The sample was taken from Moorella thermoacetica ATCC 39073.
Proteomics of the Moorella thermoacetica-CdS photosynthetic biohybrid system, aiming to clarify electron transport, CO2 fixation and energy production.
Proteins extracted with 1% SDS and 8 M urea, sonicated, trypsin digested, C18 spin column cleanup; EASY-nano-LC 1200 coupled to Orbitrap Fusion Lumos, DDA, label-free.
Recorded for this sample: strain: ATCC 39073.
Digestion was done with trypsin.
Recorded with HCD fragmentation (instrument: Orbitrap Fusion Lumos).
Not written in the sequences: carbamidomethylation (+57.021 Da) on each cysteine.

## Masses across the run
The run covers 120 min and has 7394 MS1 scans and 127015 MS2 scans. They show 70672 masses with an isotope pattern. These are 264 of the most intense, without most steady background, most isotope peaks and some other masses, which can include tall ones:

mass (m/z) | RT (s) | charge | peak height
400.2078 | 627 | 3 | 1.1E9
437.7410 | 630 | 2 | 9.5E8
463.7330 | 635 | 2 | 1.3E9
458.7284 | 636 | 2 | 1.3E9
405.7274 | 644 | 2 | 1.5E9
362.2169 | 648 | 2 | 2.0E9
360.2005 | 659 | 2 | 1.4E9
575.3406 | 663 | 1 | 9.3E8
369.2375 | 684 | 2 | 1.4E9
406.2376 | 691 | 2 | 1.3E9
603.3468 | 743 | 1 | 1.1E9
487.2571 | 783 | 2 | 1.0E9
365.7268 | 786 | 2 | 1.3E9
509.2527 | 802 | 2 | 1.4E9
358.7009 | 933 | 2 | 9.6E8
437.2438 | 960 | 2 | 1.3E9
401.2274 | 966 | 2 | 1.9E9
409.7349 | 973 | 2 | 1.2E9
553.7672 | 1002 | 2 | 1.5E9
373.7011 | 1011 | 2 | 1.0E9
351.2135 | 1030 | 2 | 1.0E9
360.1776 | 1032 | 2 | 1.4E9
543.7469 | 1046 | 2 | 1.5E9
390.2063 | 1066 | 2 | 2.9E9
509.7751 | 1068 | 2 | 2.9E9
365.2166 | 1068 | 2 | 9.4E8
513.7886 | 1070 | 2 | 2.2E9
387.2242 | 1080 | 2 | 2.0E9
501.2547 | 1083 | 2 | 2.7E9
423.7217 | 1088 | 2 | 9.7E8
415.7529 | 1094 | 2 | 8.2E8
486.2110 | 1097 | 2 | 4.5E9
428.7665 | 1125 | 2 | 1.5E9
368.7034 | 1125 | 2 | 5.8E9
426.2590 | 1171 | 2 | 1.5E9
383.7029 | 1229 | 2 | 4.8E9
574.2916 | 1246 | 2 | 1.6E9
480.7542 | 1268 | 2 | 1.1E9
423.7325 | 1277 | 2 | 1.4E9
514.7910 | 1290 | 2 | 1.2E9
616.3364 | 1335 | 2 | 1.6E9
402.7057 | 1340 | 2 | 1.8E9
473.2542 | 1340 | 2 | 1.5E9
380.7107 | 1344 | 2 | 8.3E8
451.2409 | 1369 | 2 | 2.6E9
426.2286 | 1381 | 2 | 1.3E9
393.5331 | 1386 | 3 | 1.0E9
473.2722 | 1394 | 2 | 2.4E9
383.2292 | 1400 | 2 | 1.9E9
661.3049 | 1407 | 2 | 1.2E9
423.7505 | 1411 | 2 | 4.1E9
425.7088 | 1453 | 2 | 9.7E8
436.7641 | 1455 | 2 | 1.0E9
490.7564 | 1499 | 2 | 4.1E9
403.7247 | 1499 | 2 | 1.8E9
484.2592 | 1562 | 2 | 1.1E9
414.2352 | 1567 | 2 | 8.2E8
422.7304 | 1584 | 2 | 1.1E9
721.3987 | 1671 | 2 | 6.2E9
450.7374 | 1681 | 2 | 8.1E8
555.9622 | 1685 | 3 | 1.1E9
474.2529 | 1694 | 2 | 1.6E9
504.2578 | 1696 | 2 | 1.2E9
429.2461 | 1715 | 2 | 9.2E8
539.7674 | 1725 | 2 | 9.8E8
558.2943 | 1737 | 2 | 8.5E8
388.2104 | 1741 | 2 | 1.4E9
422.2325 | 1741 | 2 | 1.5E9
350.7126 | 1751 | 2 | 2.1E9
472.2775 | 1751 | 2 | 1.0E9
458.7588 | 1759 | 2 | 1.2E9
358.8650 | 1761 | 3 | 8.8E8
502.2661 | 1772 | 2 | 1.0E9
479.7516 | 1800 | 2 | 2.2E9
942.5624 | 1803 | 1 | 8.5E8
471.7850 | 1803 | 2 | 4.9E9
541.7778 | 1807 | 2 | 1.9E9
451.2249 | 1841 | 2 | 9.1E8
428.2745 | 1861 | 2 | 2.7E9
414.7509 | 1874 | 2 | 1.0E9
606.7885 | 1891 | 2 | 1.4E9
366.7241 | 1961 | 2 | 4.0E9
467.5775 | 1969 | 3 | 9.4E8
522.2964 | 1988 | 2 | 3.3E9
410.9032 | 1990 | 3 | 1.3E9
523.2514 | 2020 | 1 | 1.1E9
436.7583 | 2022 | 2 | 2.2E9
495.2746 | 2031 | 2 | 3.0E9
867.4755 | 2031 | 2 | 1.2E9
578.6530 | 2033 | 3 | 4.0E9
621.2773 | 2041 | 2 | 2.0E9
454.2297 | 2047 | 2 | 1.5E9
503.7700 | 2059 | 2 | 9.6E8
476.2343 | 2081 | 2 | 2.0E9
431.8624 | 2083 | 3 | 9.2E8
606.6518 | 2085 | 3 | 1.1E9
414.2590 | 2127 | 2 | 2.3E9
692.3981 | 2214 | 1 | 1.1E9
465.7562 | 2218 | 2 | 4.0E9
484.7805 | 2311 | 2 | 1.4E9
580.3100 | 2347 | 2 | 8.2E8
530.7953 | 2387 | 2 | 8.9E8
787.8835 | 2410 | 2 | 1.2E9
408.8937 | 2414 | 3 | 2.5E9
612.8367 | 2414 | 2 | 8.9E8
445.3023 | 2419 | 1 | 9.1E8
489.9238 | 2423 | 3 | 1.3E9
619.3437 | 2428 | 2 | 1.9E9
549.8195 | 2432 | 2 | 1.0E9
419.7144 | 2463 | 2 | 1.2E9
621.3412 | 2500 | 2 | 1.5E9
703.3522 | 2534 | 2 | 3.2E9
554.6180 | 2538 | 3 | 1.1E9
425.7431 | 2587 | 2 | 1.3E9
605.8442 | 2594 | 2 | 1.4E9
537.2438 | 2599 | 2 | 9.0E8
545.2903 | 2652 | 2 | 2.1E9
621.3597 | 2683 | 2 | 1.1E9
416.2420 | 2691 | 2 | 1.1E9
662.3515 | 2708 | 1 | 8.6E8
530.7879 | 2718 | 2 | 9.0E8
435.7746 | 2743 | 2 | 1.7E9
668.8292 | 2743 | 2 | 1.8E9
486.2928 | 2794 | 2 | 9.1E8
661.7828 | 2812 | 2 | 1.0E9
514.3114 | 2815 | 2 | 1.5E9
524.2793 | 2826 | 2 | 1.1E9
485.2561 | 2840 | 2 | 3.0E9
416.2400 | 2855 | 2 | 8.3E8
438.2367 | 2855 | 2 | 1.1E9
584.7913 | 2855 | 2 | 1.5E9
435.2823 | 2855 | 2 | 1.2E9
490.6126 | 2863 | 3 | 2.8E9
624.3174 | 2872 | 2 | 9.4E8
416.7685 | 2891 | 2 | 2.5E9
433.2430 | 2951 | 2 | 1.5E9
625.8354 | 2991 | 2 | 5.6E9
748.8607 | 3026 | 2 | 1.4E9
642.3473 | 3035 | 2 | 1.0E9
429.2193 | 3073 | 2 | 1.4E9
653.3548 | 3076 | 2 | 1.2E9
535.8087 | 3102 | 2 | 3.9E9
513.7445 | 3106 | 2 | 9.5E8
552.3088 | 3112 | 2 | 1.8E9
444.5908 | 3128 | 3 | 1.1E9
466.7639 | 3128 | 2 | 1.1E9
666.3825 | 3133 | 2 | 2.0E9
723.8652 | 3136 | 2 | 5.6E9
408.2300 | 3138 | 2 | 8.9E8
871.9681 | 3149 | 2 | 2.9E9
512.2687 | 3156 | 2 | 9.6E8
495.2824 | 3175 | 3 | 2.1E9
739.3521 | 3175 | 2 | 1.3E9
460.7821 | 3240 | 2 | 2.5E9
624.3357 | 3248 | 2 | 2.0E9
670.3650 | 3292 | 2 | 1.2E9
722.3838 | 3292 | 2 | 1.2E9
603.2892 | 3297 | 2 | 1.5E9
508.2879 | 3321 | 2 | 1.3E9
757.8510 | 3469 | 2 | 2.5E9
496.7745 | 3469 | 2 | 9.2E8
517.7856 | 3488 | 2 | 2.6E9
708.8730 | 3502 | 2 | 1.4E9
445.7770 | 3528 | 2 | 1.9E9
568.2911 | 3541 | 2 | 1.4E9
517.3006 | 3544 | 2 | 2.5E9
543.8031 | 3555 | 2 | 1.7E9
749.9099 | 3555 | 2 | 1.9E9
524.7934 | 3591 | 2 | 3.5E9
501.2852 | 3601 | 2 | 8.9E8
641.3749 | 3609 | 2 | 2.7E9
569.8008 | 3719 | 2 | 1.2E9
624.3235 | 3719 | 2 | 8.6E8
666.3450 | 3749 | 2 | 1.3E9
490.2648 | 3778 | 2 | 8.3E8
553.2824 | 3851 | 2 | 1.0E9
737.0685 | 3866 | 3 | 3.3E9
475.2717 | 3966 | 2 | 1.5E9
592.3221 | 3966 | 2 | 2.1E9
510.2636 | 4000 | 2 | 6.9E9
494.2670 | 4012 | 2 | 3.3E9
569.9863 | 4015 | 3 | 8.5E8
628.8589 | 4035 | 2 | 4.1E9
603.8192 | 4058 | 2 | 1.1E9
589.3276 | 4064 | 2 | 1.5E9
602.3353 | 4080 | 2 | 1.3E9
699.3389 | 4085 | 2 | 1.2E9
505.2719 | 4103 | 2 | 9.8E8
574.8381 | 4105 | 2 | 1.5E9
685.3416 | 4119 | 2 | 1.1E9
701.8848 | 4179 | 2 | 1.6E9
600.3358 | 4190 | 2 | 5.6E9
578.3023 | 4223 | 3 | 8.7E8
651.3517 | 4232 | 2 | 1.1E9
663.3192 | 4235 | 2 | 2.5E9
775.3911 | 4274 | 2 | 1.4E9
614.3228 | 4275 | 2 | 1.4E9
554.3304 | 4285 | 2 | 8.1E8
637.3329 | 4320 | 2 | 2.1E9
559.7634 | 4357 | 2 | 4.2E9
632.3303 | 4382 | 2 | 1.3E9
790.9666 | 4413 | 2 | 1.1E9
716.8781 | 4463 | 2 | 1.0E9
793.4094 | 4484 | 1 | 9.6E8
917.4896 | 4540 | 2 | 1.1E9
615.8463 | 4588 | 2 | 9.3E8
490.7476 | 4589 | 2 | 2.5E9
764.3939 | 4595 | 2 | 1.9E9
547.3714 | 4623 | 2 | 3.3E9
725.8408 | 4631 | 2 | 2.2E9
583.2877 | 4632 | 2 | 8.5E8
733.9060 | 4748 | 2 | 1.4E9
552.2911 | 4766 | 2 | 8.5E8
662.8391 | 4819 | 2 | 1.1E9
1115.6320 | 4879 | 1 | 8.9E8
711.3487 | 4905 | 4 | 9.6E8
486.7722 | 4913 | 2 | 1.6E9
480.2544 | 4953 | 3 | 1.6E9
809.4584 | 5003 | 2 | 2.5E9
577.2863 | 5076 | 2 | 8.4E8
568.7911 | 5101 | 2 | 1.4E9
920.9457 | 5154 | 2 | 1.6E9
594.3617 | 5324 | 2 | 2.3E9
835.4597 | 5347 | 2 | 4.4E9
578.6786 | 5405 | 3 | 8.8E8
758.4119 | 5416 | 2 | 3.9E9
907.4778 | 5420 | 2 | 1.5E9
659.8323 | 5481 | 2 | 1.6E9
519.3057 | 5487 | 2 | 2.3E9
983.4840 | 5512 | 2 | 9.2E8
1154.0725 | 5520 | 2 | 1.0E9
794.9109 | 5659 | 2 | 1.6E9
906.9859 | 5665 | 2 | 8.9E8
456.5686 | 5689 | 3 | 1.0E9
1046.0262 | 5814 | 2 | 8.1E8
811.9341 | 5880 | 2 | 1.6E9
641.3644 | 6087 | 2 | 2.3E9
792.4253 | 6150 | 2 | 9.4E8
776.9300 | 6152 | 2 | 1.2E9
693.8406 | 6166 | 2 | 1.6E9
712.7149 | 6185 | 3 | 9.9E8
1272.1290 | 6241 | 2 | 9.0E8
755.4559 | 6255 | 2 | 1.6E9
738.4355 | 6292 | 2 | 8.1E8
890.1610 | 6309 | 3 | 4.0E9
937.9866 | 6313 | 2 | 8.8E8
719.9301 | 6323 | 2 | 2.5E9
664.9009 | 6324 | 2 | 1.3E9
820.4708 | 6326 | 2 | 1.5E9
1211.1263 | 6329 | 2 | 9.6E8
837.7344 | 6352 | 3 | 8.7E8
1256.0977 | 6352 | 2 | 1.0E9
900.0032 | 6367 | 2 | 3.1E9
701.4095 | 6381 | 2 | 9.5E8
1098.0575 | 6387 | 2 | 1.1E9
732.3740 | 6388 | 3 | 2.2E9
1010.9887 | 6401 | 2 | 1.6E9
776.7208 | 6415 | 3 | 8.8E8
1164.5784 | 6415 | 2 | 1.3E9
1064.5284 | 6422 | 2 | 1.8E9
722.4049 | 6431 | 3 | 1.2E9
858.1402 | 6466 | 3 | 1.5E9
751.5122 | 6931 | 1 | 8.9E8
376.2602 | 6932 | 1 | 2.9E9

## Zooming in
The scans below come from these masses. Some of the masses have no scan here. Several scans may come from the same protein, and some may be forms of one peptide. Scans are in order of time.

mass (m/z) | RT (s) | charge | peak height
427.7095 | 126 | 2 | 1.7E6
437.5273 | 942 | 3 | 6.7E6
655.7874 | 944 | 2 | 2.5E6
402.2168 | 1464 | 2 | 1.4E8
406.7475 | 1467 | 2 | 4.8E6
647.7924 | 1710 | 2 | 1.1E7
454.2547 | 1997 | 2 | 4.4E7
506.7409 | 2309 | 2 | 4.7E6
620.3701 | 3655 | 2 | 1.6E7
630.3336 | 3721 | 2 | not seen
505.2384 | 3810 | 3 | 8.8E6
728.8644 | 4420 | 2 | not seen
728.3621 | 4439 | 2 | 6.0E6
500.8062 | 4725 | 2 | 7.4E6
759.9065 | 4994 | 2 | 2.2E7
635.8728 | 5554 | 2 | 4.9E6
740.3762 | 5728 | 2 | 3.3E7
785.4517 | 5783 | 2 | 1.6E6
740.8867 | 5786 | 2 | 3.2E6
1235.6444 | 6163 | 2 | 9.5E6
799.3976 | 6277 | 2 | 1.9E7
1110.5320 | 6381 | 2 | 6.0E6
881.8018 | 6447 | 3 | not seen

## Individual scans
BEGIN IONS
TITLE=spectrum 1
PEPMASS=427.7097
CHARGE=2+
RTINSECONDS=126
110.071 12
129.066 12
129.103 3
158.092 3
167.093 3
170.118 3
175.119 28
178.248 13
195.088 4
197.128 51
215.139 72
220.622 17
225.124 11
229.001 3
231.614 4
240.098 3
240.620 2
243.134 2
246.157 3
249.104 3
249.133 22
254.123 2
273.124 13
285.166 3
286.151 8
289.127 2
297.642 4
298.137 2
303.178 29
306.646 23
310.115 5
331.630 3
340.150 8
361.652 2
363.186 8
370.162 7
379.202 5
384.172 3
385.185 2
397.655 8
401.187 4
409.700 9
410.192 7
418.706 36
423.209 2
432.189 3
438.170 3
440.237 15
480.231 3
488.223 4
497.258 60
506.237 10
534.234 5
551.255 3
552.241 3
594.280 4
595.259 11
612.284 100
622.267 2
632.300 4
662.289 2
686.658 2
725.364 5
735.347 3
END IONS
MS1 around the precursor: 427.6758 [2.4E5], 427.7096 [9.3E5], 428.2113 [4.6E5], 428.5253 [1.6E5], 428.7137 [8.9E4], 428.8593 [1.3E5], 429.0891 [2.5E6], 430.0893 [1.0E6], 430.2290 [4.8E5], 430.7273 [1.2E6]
Ranking:
* EIDGHQR (99%)
Fragment annotation: 110.071 -> imm(H), 158.092 -> y1-NH3, 167.093 -> internal GH-CO, 175.119 -> y1, 195.088 -> internal GH, 215.139 -> a2, 225.124 -> b2-H2O, 240.620 -> y4-NH3²⁺, 243.134 -> b2, 249.133 -> y4²⁺, 285.166 -> y2-H2O, 286.151 -> y2-NH3, 297.642 -> y5-H2O²⁺, 303.178 -> y2, 306.646 -> y5²⁺, 310.115 -> internal DGH, 340.150 -> b3-H2O, 363.186 -> y6²⁺, 418.706 -> p-H2O²⁺, 423.209 -> y3-NH3, 438.170 -> internal DGHQ, 440.237 -> y3, 480.231 -> y4-NH3, 497.258 -> y4, 534.234 -> b5-H2O, 552.241 -> b5, 594.280 -> y5-H2O, 595.259 -> y5-NH3, 612.284 -> y5, 662.289 -> b6-H2O, 725.364 -> y6

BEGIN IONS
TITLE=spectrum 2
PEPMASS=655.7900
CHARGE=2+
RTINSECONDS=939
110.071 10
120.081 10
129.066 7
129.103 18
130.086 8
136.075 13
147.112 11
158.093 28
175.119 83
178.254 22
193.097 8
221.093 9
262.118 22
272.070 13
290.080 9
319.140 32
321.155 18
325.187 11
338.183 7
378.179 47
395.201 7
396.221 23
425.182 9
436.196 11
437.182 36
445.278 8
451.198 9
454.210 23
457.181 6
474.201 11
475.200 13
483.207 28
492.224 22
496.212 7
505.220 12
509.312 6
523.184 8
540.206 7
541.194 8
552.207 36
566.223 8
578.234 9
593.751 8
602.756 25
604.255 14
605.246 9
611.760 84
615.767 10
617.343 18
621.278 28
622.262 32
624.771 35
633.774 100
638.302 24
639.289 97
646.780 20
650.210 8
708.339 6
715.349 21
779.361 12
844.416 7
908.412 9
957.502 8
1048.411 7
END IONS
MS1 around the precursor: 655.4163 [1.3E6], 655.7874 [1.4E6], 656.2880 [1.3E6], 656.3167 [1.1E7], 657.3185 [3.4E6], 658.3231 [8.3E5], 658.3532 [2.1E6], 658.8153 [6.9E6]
Ranking:
* ECLEAM(+15.99)SQQAK (90%)
Fragment annotation: 129.103 -> y1-H2O, 130.086 -> y1-NH3, 147.112 -> y1, 272.070 -> b2-H2O, 290.080 -> b2, 646.780 -> p-H2O²⁺, 708.339 -> y6, 844.416 -> y8-CH4SO, 908.412 -> y8, 957.502 -> y9-CH4SO

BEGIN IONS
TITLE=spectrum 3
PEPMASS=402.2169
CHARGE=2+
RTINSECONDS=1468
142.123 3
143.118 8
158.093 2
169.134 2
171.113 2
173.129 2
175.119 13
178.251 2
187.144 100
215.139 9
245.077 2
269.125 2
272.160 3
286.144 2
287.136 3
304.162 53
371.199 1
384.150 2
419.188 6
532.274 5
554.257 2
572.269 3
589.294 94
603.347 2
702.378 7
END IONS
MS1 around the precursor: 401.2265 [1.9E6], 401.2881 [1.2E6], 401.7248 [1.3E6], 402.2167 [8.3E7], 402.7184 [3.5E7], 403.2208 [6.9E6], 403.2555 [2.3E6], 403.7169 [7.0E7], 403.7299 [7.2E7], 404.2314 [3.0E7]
Ranking:
* TLGIDER (99%)
Fragment annotation: 143.118 -> internal LG-CO, 158.093 -> y1-NH3, 171.113 -> internal LG, 175.119 -> y1, 187.144 -> a2, 215.139 -> b2, 245.077 -> internal DE, 272.160 -> b3, 286.144 -> y5-H2O²⁺, 287.136 -> y2-NH3, 304.162 -> y2, 419.188 -> y3, 532.274 -> y4, 572.269 -> y5-NH3, 589.294 -> y5, 702.378 -> y6

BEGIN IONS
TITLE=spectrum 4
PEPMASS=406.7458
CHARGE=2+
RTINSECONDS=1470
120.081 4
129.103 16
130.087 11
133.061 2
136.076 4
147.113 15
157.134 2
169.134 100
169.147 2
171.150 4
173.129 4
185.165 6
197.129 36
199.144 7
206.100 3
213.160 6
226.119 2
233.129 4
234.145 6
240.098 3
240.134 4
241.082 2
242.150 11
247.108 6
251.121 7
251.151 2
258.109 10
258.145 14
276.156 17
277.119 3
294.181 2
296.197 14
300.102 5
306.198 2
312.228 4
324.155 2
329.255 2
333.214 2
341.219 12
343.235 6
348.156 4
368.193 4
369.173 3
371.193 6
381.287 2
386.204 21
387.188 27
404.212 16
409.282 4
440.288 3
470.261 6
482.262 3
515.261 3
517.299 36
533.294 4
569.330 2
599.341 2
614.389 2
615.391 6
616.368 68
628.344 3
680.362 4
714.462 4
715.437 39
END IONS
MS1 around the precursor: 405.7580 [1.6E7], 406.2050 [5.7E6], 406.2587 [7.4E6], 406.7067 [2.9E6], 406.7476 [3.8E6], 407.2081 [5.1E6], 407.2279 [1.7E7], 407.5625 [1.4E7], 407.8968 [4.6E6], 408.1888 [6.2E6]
Ranking:
* ITGTPPVK (85%)
Fragment annotation: 129.103 -> y1-H2O, 130.087 -> y1-NH3, 147.113 -> y1, 197.129 -> b2-H2O, 343.235 -> y3, 440.288 -> y4, 470.261 -> b5

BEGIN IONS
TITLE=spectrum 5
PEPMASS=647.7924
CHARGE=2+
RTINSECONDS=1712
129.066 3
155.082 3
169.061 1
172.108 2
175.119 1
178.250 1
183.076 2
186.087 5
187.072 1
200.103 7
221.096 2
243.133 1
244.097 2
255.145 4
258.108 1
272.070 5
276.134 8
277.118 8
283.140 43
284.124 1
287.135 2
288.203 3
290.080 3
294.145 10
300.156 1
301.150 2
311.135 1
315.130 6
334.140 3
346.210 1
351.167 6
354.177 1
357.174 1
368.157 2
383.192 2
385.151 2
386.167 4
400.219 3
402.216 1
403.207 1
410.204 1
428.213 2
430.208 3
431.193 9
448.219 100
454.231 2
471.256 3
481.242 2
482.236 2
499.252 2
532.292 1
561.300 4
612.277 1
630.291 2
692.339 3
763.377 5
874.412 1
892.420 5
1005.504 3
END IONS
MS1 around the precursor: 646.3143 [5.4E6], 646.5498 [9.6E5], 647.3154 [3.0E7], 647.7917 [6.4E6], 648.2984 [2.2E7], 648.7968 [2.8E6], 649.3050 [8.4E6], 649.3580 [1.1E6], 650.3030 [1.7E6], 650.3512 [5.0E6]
Compared with scan 2, this peptide measures about 16.00 Da lighter. Shared peaks include scan 2's b2. Shifted by that mass: scan 2's y6 to 692.339, y8 to 892.420.
Ranking:
* ECLEAMSQQAK (90%)
Fragment annotation: 272.070 -> b2-H2O, 290.080 -> b2, 346.210 -> y3, 385.151 -> b3-H2O, 561.300 -> y5, 692.339 -> y6, 763.377 -> y7, 874.412 -> y8-H2O, 892.420 -> y8, 1005.504 -> y9

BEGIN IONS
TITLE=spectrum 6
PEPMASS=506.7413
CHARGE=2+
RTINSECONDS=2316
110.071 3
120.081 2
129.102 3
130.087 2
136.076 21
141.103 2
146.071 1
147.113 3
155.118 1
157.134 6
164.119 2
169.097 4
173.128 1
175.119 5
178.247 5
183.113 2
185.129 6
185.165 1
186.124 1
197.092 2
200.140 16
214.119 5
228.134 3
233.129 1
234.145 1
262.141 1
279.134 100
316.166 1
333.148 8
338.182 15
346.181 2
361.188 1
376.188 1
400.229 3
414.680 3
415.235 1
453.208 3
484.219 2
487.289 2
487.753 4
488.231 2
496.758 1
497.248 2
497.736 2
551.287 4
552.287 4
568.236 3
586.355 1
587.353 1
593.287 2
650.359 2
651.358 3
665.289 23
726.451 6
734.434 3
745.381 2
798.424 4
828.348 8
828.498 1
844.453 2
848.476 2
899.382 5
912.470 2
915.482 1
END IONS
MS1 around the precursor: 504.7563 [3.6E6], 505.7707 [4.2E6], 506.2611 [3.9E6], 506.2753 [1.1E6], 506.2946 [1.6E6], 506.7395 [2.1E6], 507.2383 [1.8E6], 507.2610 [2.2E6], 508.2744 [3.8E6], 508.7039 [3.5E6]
Ranking:
* LAYPDDYR (99%)
Fragment annotation: 136.076 -> imm(Y), 157.134 -> a2, 175.119 -> y1, 185.129 -> b2, 333.148 -> y5²⁺, 338.182 -> y2, 414.680 -> y6²⁺, 453.208 -> y3, 497.736 -> p-H2O²⁺, 568.236 -> y4, 665.289 -> y5, 828.348 -> y6, 899.382 -> y7

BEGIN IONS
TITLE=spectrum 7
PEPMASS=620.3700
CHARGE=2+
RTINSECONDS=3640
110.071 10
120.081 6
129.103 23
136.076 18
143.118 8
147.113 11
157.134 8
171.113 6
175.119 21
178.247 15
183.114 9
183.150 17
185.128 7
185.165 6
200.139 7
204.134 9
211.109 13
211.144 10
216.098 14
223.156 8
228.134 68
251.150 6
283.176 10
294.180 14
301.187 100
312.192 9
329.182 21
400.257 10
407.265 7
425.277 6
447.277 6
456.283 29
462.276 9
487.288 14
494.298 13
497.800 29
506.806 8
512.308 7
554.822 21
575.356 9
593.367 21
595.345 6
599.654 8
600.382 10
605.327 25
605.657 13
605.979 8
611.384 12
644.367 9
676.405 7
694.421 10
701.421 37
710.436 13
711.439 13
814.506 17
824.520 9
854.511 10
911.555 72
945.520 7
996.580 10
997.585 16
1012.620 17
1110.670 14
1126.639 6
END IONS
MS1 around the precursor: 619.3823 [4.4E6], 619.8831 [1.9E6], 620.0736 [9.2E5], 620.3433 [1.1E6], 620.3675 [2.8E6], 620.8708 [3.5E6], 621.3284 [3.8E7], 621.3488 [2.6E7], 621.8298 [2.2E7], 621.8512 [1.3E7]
Ranking:
* INTPITISVPGK (99%)
Fragment annotation: 129.103 -> y1-H2O, 147.113 -> y1, 183.150 -> internal PI-CO, 200.139 -> a2, 204.134 -> y2, 211.109 -> b2-NH3, 211.144 -> internal PI, 216.098 -> internal NT, 228.134 -> b2, 283.176 -> y3-H2O, 294.180 -> internal TPI-H2O, 301.187 -> y3, 312.192 -> internal TPI, 329.182 -> b3, 400.257 -> y4, 425.277 -> internal PITI, 447.277 -> y9-H2O²⁺, 456.283 -> y9²⁺, 487.288 -> y5, 497.800 -> y10-H2O²⁺, 506.806 -> y10²⁺, 512.308 -> internal PITIS, 554.822 -> y11-H2O²⁺, 701.421 -> y7, 814.506 -> y8, 911.555 -> y9, 1126.639 -> y11

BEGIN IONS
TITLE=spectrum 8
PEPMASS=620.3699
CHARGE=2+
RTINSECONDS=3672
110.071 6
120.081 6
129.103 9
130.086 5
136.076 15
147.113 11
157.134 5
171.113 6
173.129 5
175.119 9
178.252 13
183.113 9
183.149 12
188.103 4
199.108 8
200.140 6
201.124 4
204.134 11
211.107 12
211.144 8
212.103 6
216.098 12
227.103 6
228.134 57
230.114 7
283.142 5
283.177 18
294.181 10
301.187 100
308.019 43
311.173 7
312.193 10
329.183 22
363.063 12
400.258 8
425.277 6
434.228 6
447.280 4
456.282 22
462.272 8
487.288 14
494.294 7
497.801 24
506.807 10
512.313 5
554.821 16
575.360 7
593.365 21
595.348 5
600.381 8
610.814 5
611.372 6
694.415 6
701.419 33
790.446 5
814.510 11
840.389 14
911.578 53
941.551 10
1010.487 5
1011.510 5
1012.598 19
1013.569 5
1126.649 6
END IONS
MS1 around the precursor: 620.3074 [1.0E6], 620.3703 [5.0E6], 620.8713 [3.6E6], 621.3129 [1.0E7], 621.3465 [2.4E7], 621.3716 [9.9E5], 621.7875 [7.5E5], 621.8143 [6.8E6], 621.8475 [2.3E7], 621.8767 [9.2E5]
Same precursor as scan 7. Recurring here: scan 7's y3, y4, y5, y7, y8, y9²⁺, y10²⁺ and y11.
Ranking:
* INTPITISVPGK (99%)
Fragment annotation: 129.103 -> y1-H2O, 130.086 -> y1-NH3, 147.113 -> y1, 171.113 -> internal TP-CO, 173.129 -> internal IS-CO, 183.113 -> internal IS-H2O, 183.149 -> internal PI-CO, 188.103 -> internal NT-CO, 199.108 -> internal TP, 200.140 -> a2, 201.124 -> internal IS, 204.134 -> y2, 211.107 -> b2-NH3, 211.144 -> internal PI, 216.098 -> internal NT, 228.134 -> b2, 283.177 -> y3-H2O, 294.181 -> internal TPI-H2O, 301.187 -> y3, 311.173 -> b3-H2O, 312.193 -> internal TPI, 329.183 -> b3, 400.258 -> y4, 425.277 -> internal PITI, 447.280 -> y9-H2O²⁺, 456.282 -> y9²⁺, 487.288 -> y5, 497.801 -> y10-H2O²⁺, 506.807 -> y10²⁺, 554.821 -> y11-H2O²⁺, 701.419 -> y7, 814.510 -> y8, 1012.598 -> y10, 1126.649 -> y11

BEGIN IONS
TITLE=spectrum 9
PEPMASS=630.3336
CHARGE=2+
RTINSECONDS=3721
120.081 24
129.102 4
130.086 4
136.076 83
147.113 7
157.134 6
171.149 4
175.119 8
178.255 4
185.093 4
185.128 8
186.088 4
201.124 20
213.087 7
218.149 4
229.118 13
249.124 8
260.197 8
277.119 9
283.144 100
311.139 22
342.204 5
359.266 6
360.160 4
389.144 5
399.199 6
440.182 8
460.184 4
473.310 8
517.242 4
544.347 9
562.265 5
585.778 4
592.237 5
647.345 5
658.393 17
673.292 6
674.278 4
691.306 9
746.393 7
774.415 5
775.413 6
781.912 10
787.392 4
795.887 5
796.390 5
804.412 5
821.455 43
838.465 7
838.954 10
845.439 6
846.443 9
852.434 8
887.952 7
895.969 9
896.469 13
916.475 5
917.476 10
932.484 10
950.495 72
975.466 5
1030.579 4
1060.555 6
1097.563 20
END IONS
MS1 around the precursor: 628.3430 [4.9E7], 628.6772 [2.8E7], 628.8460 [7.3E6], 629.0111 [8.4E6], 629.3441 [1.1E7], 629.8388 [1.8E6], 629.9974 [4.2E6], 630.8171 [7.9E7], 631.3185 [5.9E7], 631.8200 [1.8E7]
Ranking: no peptide assigned
Part of the spectrum fits: YFEYNANVLK (2+), giving 147.113 -> y1, 260.197 -> y2, 311.139 -> b2, 359.266 -> y3, 440.182 -> b3, 473.310 -> y4, 544.347 -> y5, 658.393 -> y6, 821.455 -> y7, 950.495 -> y8, 1097.563 -> y9

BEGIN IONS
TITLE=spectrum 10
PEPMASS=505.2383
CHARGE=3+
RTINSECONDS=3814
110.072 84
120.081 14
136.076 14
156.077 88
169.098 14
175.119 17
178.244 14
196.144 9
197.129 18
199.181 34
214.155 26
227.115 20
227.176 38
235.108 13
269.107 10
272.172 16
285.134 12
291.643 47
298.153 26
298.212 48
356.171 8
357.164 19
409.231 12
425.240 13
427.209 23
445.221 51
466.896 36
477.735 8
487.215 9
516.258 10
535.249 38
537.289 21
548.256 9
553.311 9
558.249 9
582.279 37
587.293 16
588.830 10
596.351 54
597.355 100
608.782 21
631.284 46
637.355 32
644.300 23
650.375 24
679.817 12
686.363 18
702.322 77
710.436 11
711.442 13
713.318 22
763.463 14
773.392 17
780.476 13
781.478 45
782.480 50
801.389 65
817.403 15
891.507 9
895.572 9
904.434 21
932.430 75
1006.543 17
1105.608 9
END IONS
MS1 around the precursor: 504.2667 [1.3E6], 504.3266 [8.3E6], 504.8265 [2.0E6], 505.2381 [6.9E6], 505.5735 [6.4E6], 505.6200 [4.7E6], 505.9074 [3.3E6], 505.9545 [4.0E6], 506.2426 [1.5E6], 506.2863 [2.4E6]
Ranking: no peptide assigned
Part of the spectrum fits: QLPAVDQLLQHPR (3+), giving 175.119 -> y1, 272.172 -> y2, 409.231 -> y3, 537.289 -> y4, 650.375 -> y5, 763.463 -> y6, 1006.543 -> y8, 1105.608 -> y9

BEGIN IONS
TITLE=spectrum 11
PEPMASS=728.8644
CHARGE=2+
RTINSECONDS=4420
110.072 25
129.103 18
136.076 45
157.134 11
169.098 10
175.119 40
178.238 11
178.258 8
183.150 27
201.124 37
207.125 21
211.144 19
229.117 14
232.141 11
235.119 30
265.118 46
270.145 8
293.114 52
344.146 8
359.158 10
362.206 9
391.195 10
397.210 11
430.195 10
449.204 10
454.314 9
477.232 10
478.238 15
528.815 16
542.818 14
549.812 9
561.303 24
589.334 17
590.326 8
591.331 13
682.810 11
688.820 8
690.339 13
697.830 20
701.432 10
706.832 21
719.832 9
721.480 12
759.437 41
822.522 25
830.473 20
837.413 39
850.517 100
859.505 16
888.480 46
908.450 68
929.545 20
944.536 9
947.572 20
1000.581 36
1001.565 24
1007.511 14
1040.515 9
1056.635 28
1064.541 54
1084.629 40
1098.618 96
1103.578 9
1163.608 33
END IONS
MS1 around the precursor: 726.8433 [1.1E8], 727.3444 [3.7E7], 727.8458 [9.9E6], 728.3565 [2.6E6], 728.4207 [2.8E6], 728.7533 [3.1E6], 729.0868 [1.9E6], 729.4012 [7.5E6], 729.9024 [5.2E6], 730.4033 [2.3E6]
Ranking:
* YEVGVAFEGISER picked at isotope +1 (99%)
Fragment annotation: 136.076 -> imm(Y), 175.119 -> y1, 265.118 -> a2, 293.114 -> b2, 391.195 -> y3, 449.204 -> b4, 561.303 -> y5, 690.339 -> y6, 837.413 -> y7, 908.450 -> y8, 1007.511 -> y9, 1064.541 -> y10, 1163.608 -> y11

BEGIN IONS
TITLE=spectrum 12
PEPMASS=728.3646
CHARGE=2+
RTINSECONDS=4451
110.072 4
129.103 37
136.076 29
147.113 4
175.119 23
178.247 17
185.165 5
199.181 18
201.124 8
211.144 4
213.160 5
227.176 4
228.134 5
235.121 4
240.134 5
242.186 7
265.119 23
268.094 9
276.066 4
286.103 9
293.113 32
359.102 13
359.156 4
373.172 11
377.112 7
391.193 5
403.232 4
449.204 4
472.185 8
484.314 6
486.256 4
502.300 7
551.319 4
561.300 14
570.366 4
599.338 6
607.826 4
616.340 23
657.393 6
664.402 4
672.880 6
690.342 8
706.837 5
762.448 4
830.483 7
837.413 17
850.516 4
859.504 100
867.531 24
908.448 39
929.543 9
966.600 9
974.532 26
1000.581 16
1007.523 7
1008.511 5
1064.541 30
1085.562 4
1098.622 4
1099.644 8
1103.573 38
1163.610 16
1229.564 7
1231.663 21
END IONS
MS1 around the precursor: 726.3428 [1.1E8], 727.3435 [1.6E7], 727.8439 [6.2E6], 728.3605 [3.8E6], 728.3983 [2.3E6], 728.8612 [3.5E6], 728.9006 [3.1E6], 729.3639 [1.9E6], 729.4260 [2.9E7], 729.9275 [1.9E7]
Ranking:
* YEVGVAFEGISER (90%)
Fragment annotation: 136.076 -> imm(Y), 175.119 -> y1, 228.134 -> internal GVA, 265.119 -> a2, 293.113 -> b2, 391.193 -> y3, 449.204 -> b4, 561.300 -> y5, 690.342 -> y6, 837.413 -> y7, 908.448 -> y8, 1007.523 -> y9, 1064.541 -> y10, 1163.610 -> y11
Another precursor seems to contribute: DCTIVPISGPVIGK (2+), giving 147.113 -> y1, 276.066 -> b2, 377.112 -> b3, 570.366 -> y6, 657.393 -> y7, 867.531 -> y9, 966.600 -> y10

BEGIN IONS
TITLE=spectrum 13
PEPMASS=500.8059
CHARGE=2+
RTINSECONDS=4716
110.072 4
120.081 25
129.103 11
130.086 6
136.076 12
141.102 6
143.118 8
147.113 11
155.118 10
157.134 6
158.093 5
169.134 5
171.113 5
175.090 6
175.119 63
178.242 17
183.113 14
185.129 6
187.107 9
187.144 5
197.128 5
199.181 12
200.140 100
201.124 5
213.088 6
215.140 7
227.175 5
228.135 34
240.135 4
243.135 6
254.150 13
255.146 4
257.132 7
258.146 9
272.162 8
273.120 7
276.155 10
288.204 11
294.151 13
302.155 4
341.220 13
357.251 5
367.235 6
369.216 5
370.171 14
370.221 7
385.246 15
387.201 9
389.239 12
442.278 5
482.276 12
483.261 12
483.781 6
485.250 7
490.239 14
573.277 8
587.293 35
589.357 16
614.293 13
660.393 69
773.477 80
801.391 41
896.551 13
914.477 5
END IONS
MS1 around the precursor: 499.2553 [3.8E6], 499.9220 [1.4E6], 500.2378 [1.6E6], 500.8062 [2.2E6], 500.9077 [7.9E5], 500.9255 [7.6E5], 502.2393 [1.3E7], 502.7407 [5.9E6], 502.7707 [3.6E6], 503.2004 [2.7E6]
Ranking:
* NLIASLIEK (99%)
Fragment annotation: 129.103 -> y1-H2O, 130.086 -> y1-NH3, 147.113 -> y1, 200.140 -> a2, 228.135 -> b2, 254.150 -> internal IAS-H2O, 258.146 -> y2-H2O, 272.162 -> internal IAS, 276.155 -> y2, 341.220 -> b3, 385.246 -> internal LIAS, 389.239 -> y3, 589.357 -> y5, 660.393 -> y6, 773.477 -> y7

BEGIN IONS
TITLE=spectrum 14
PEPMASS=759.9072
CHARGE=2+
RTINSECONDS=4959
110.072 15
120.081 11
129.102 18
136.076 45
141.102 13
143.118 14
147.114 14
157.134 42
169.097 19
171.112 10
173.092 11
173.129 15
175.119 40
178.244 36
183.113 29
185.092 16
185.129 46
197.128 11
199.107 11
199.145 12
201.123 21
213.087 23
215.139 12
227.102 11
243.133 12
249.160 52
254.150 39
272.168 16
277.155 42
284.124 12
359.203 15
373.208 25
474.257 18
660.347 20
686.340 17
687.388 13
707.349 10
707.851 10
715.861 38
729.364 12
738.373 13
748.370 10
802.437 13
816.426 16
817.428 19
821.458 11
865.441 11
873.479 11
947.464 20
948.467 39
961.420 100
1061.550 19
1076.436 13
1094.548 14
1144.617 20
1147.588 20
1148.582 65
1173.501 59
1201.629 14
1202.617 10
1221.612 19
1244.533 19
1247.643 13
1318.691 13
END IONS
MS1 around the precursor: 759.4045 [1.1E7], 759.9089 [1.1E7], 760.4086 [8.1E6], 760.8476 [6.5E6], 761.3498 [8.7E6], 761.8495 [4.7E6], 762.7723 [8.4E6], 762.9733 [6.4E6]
Ranking:
* VTAVSLMESQLSPR picked at isotope +1 (90%)
Fragment annotation: 173.129 -> a2, 175.119 -> y1, 183.113 -> b2-H2O, 201.123 -> b2, 254.150 -> b3-H2O, 272.168 -> y2, 359.203 -> y3, 687.388 -> y6, 816.426 -> y7, 817.428 -> y7 iso1, 947.464 -> y8, 948.467 -> y8 iso1, 1147.588 -> y10, 1148.582 -> y10 iso1

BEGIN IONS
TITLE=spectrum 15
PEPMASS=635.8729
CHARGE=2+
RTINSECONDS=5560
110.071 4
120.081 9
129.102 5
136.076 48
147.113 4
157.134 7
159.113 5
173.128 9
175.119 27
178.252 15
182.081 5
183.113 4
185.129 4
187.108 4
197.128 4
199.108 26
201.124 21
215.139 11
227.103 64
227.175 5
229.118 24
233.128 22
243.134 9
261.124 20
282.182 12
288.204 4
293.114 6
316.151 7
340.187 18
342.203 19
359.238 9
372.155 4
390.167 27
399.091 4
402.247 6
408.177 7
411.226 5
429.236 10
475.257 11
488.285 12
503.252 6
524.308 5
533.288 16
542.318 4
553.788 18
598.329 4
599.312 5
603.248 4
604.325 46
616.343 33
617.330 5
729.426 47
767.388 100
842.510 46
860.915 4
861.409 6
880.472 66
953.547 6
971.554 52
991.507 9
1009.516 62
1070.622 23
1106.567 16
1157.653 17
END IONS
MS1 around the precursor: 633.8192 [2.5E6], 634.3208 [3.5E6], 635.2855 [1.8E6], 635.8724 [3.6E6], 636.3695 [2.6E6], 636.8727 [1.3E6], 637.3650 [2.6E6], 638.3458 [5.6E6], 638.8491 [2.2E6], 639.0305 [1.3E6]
Ranking:
* LSVELLQEALR (99%)
Fragment annotation: 173.128 -> a2, 175.119 -> y1, 183.113 -> b2-H2O, 201.124 -> b2, 282.182 -> b3-H2O, 288.204 -> y2, 316.151 -> internal SVE, 342.203 -> internal VEL, 359.238 -> y3, 411.226 -> b4-H2O, 429.236 -> b4, 488.285 -> y4, 524.308 -> b5-H2O, 542.318 -> b5, 598.329 -> y5-H2O, 599.312 -> y5-NH3, 616.343 -> y5, 729.426 -> y6, 842.510 -> y7, 953.547 -> y8-H2O, 971.554 -> y8, 1070.622 -> y9, 1157.653 -> y10

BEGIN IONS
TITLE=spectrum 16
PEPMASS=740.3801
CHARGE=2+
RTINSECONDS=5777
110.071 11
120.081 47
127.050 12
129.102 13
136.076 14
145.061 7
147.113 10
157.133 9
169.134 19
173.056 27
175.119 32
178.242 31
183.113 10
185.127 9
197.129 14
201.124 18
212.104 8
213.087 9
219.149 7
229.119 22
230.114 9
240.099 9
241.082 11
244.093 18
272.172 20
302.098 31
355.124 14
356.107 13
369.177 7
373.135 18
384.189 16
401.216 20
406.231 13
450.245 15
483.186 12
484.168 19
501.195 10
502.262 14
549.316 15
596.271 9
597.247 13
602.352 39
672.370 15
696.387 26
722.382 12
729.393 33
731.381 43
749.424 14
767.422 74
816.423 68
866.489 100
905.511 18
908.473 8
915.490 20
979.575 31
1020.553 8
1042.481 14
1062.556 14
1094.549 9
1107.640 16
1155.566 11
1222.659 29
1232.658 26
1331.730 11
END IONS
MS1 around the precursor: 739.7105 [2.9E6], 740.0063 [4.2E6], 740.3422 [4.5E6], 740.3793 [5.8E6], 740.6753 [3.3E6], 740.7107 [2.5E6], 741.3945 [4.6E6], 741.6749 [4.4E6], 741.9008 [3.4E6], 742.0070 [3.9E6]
Ranking:
* QEDQIVAFVFQR (90%)
Fragment annotation: 120.081 -> imm(F), 175.119 -> y1, 230.114 -> a2, 240.099 -> b2-H2O, 241.082 -> b2-NH3, 244.093 -> internal DQ, 355.124 -> b3-H2O, 356.107 -> b3-NH3, 373.135 -> b3, 450.245 -> y3, 483.186 -> b4-H2O, 484.168 -> b4-NH3, 501.195 -> b4, 549.316 -> y4, 596.271 -> b5-H2O, 597.247 -> b5-NH3, 696.387 -> y5, 731.381 -> p-H2O²⁺, 767.422 -> y6, 866.489 -> y7, 979.575 -> y8, 1107.640 -> y9, 1222.659 -> y10
Another precursor seems to contribute: LDMAGFNHVGIFVSGGLTPER (3+), giving 229.119 -> b2, 401.216 -> y3, 502.262 -> y4, 672.370 -> y6, 729.393 -> y7, 816.423 -> y8, 915.490 -> y9, 1042.481 -> b10, 1062.556 -> y10, 1155.566 -> b11, 1232.658 -> y12, 1331.730 -> y13

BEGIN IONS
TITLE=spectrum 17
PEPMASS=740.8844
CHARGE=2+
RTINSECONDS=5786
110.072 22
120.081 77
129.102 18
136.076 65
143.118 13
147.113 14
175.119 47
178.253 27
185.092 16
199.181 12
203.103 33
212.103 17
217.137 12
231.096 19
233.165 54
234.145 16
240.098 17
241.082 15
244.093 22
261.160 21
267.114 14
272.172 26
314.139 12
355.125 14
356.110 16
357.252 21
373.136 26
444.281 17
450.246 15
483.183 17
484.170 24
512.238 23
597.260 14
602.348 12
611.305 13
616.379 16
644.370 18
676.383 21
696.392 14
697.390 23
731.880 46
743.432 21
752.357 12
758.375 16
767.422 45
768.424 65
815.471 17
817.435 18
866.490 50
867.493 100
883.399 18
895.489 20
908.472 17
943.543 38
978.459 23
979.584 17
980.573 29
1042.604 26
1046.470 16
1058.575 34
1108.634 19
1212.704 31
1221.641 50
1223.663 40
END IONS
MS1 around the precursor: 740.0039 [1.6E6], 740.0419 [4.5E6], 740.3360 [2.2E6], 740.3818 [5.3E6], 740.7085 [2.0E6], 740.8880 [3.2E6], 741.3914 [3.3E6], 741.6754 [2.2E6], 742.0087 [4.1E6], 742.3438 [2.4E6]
Ranking:
* QEDQIVAFVFQR picked at isotope +1 (98%)
Fragment annotation: 120.081 -> imm(F), 175.119 -> y1, 240.098 -> b2-H2O, 241.082 -> b2-NH3, 355.125 -> b3-H2O, 356.110 -> b3-NH3, 373.136 -> b3, 450.246 -> y3, 483.183 -> b4-H2O, 484.170 -> b4-NH3, 767.422 -> y6, 768.424 -> y6 iso1, 866.490 -> y7, 867.493 -> y7 iso1

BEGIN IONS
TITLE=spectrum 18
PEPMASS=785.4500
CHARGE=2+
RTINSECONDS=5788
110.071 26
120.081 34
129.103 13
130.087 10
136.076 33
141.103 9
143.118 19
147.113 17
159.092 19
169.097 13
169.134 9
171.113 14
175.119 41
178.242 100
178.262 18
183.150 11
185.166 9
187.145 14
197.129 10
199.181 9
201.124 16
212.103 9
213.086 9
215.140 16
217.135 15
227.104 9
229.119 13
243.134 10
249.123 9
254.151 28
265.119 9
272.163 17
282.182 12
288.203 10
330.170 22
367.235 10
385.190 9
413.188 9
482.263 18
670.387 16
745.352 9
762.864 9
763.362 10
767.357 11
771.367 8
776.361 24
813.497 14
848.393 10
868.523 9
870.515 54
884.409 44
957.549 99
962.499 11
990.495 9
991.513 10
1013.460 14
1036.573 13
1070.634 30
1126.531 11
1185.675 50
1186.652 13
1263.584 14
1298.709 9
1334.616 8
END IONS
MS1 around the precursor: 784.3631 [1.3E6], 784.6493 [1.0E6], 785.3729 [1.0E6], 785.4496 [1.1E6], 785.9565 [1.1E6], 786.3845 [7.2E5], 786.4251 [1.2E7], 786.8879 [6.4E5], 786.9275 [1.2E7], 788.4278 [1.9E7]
Ranking:
* GLTIDISGGGAQLVLR (99%)
Fragment annotation: 143.118 -> a2, 171.113 -> b2, 175.119 -> y1, 254.151 -> b3-H2O, 272.163 -> b3, 288.203 -> y2, 367.235 -> b4-H2O, 482.263 -> b5-H2O, 813.497 -> y8, 870.515 -> y9, 957.549 -> y10, 1070.634 -> y11

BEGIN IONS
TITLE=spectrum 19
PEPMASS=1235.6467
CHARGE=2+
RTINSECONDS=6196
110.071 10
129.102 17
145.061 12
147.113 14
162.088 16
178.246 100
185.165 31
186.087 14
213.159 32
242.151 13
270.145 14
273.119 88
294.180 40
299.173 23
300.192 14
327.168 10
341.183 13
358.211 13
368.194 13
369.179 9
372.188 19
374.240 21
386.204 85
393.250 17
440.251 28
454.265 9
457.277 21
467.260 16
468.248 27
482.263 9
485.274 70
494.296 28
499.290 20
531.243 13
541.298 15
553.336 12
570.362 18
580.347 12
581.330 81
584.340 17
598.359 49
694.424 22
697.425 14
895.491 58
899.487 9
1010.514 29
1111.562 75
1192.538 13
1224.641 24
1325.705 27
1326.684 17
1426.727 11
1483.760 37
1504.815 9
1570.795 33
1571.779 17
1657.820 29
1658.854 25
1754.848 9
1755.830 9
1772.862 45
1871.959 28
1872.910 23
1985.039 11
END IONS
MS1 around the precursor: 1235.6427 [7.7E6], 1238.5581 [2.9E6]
Ranking: none found
Part of the spectrum fits: LVSGQLVDSSGTTITDSNISTVFK (2+), giving 147.113 -> y1, 213.159 -> b2, 294.180 -> y2, 300.192 -> b3, 393.250 -> y3, 485.274 -> b5, 494.296 -> y4, 581.330 -> y5, 598.359 -> b6, 697.425 -> b7, 895.491 -> y8, 899.487 -> b9, 1010.514 -> y9, 1111.562 -> y10, 1224.641 -> y11, 1483.760 -> y14, 1570.795 -> y15, 1657.820 -> y16, 1772.862 -> y17

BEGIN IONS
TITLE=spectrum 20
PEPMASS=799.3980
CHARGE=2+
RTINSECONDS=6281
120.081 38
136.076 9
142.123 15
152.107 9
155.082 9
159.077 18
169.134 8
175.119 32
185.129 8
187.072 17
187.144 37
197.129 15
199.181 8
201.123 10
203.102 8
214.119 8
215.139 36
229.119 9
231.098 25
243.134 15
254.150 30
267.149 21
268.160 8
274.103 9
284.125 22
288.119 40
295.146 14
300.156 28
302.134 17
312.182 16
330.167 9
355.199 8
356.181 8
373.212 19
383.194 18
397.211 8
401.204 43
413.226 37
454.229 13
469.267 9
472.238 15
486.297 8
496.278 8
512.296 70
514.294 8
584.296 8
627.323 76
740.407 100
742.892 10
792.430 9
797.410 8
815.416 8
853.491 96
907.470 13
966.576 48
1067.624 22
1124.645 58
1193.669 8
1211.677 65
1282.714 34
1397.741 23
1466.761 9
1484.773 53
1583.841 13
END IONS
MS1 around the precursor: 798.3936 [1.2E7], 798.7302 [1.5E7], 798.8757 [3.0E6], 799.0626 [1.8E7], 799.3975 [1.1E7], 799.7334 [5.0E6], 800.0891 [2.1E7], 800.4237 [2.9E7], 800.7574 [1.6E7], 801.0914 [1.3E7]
Ranking: unassigned

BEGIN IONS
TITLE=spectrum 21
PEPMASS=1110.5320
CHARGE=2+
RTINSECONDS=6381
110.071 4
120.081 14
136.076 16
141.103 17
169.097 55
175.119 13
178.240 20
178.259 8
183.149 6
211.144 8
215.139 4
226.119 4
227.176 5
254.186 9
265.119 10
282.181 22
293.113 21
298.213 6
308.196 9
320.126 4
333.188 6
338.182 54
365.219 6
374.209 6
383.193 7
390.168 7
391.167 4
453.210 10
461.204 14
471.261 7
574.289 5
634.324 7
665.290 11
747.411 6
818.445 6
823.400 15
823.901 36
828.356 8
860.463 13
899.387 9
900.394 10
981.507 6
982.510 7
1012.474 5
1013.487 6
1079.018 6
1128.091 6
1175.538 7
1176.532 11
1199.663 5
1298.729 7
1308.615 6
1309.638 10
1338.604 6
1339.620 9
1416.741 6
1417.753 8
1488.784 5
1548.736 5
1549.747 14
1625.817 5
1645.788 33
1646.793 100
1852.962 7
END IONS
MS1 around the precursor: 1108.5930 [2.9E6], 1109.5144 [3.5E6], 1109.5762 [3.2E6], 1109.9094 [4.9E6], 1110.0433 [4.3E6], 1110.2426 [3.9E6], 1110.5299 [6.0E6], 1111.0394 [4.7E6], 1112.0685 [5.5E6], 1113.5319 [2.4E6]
Ranking:
* YEPAIPPLYYLAYPDDYR picked at isotope +1 (90%)
Fragment annotation: 136.076 -> imm(Y), 175.119 -> y1, 265.119 -> a2, 282.181 -> internal PAI, 293.113 -> b2, 308.196 -> internal IPP, 338.182 -> y2, 374.209 -> internal PLY, 390.168 -> b3, 453.210 -> y3, 461.204 -> b4, 471.261 -> internal PPLY, 574.289 -> b5, 634.324 -> internal PPLYY, 665.290 -> y5, 747.411 -> internal PPLYYL, 823.400 -> y13²⁺, 823.901 -> y13²⁺ iso1, 828.356 -> y6, 899.387 -> y7, 900.394 -> y7 iso1, 1012.474 -> y8, 1175.538 -> y9, 1176.532 -> y9 iso1, 1338.604 -> y10, 1548.736 -> y12, 1549.747 -> y12 iso1, 1645.788 -> y13, 1646.793 -> y13 iso1

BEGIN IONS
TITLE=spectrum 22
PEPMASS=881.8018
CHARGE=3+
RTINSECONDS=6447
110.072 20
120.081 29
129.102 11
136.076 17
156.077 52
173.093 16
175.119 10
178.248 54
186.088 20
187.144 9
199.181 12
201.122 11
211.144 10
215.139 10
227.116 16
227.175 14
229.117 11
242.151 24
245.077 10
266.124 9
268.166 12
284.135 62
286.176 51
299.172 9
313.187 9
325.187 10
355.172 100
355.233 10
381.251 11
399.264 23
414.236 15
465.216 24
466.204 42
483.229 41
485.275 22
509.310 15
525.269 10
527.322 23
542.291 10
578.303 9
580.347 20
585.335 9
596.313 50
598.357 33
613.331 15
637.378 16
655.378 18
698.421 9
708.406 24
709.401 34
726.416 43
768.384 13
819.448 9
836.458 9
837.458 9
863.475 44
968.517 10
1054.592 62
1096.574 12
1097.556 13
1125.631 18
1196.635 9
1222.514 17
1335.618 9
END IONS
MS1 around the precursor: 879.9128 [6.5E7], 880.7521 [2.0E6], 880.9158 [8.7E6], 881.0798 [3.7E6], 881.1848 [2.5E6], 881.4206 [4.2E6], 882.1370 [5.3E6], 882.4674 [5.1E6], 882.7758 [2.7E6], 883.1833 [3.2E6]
Ranking:
* TLIQETGEDSFAILAPAGEELLLGR (60%)
Fragment annotation: 120.081 -> imm(F), 175.119 -> y1, 187.144 -> a2, 215.139 -> b2, 585.335 -> b5, 1054.592 -> y10, 1125.631 -> y11

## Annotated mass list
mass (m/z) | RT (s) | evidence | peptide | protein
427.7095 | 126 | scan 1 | EIDGHQR | Glycosyltransferase-like protein (Q2RKC8)
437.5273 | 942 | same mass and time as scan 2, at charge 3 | ECLEAM(+15.99)SQQAK | Transcriptional regulator, AbrB family (Q2RMF3)
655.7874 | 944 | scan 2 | ECLEAM(+15.99)SQQAK | Transcriptional regulator, AbrB family (Q2RMF3)
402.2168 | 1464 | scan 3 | TLGIDER | Transcriptional regulator, AbrB family (Q2RMF3)
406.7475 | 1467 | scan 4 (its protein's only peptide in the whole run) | ITGTPPVK | cwlC (rests on one peptide)
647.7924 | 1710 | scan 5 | ECLEAMSQQAK | Transcriptional regulator, AbrB family (Q2RMF3)
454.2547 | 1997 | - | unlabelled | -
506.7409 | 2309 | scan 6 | LAYPDDYR | Glycosyltransferase-like protein (Q2RKC8)
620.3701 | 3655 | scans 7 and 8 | INTPITISVPGK | Glycosyltransferase-like protein (Q2RKC8)
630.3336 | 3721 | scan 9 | unlabelled | -
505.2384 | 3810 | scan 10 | unlabelled | -
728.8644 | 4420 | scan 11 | YEVGVAFEGISER picked at isotope +1 | Glycosyltransferase-like protein (Q2RKC8)
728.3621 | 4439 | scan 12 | YEVGVAFEGISER | Glycosyltransferase-like protein (Q2RKC8)
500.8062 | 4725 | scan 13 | NLIASLIEK | DNA replication protein DnaD (Q2RJ90)
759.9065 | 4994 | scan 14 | VTAVSLMESQLSPR picked at isotope +1 | RNA 2',3'-cyclic phosphodiesterase (Q2RJJ7)
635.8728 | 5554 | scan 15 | LSVELLQEALR | DNA replication protein DnaD (Q2RJ90)
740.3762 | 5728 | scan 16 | QEDQIVAFVFQR | Glycosyltransferase-like protein (Q2RKC8)
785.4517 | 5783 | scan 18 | GLTIDISGGGAQLVLR | Glycosyltransferase-like protein (Q2RKC8)
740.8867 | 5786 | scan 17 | QEDQIVAFVFQR picked at isotope +1 | Glycosyltransferase-like protein (Q2RKC8)
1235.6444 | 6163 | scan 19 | unlabelled | -
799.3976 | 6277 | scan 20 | unlabelled | -
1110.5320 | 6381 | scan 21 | YEPAIPPLYYLAYPDDYR picked at isotope +1 | Glycosyltransferase-like protein (Q2RKC8)
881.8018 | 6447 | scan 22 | TLIQETGEDSFAILAPAGEELLLGR (uncertain) | Glycosyltransferase-like protein (Q2RKC8), if the peptide is right

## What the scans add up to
- Scans 1, 6, 7, 8, 11, 12, 16, 17, 18 and 21: 7 peptides of Glycosyltransferase-like protein (Moth_0793, Q2RKC8). These scans cover residues 9-20, 73-90, 127-142 and 179-210 of its 219 residues. Scan 22 may belong here too.
- Scans 2, 3 and 5: 2 peptides of Transcriptional regulator, AbrB family (Moth_0047, Q2RMF3). These scans cover residues 26-32 and 73-83 of its 85 residues.
- Scans 13 and 15: 2 peptides of DNA replication protein DnaD (Moth_1185, Q2RJ90). These scans cover residues 77-85 and 171-181 of its 249 residues.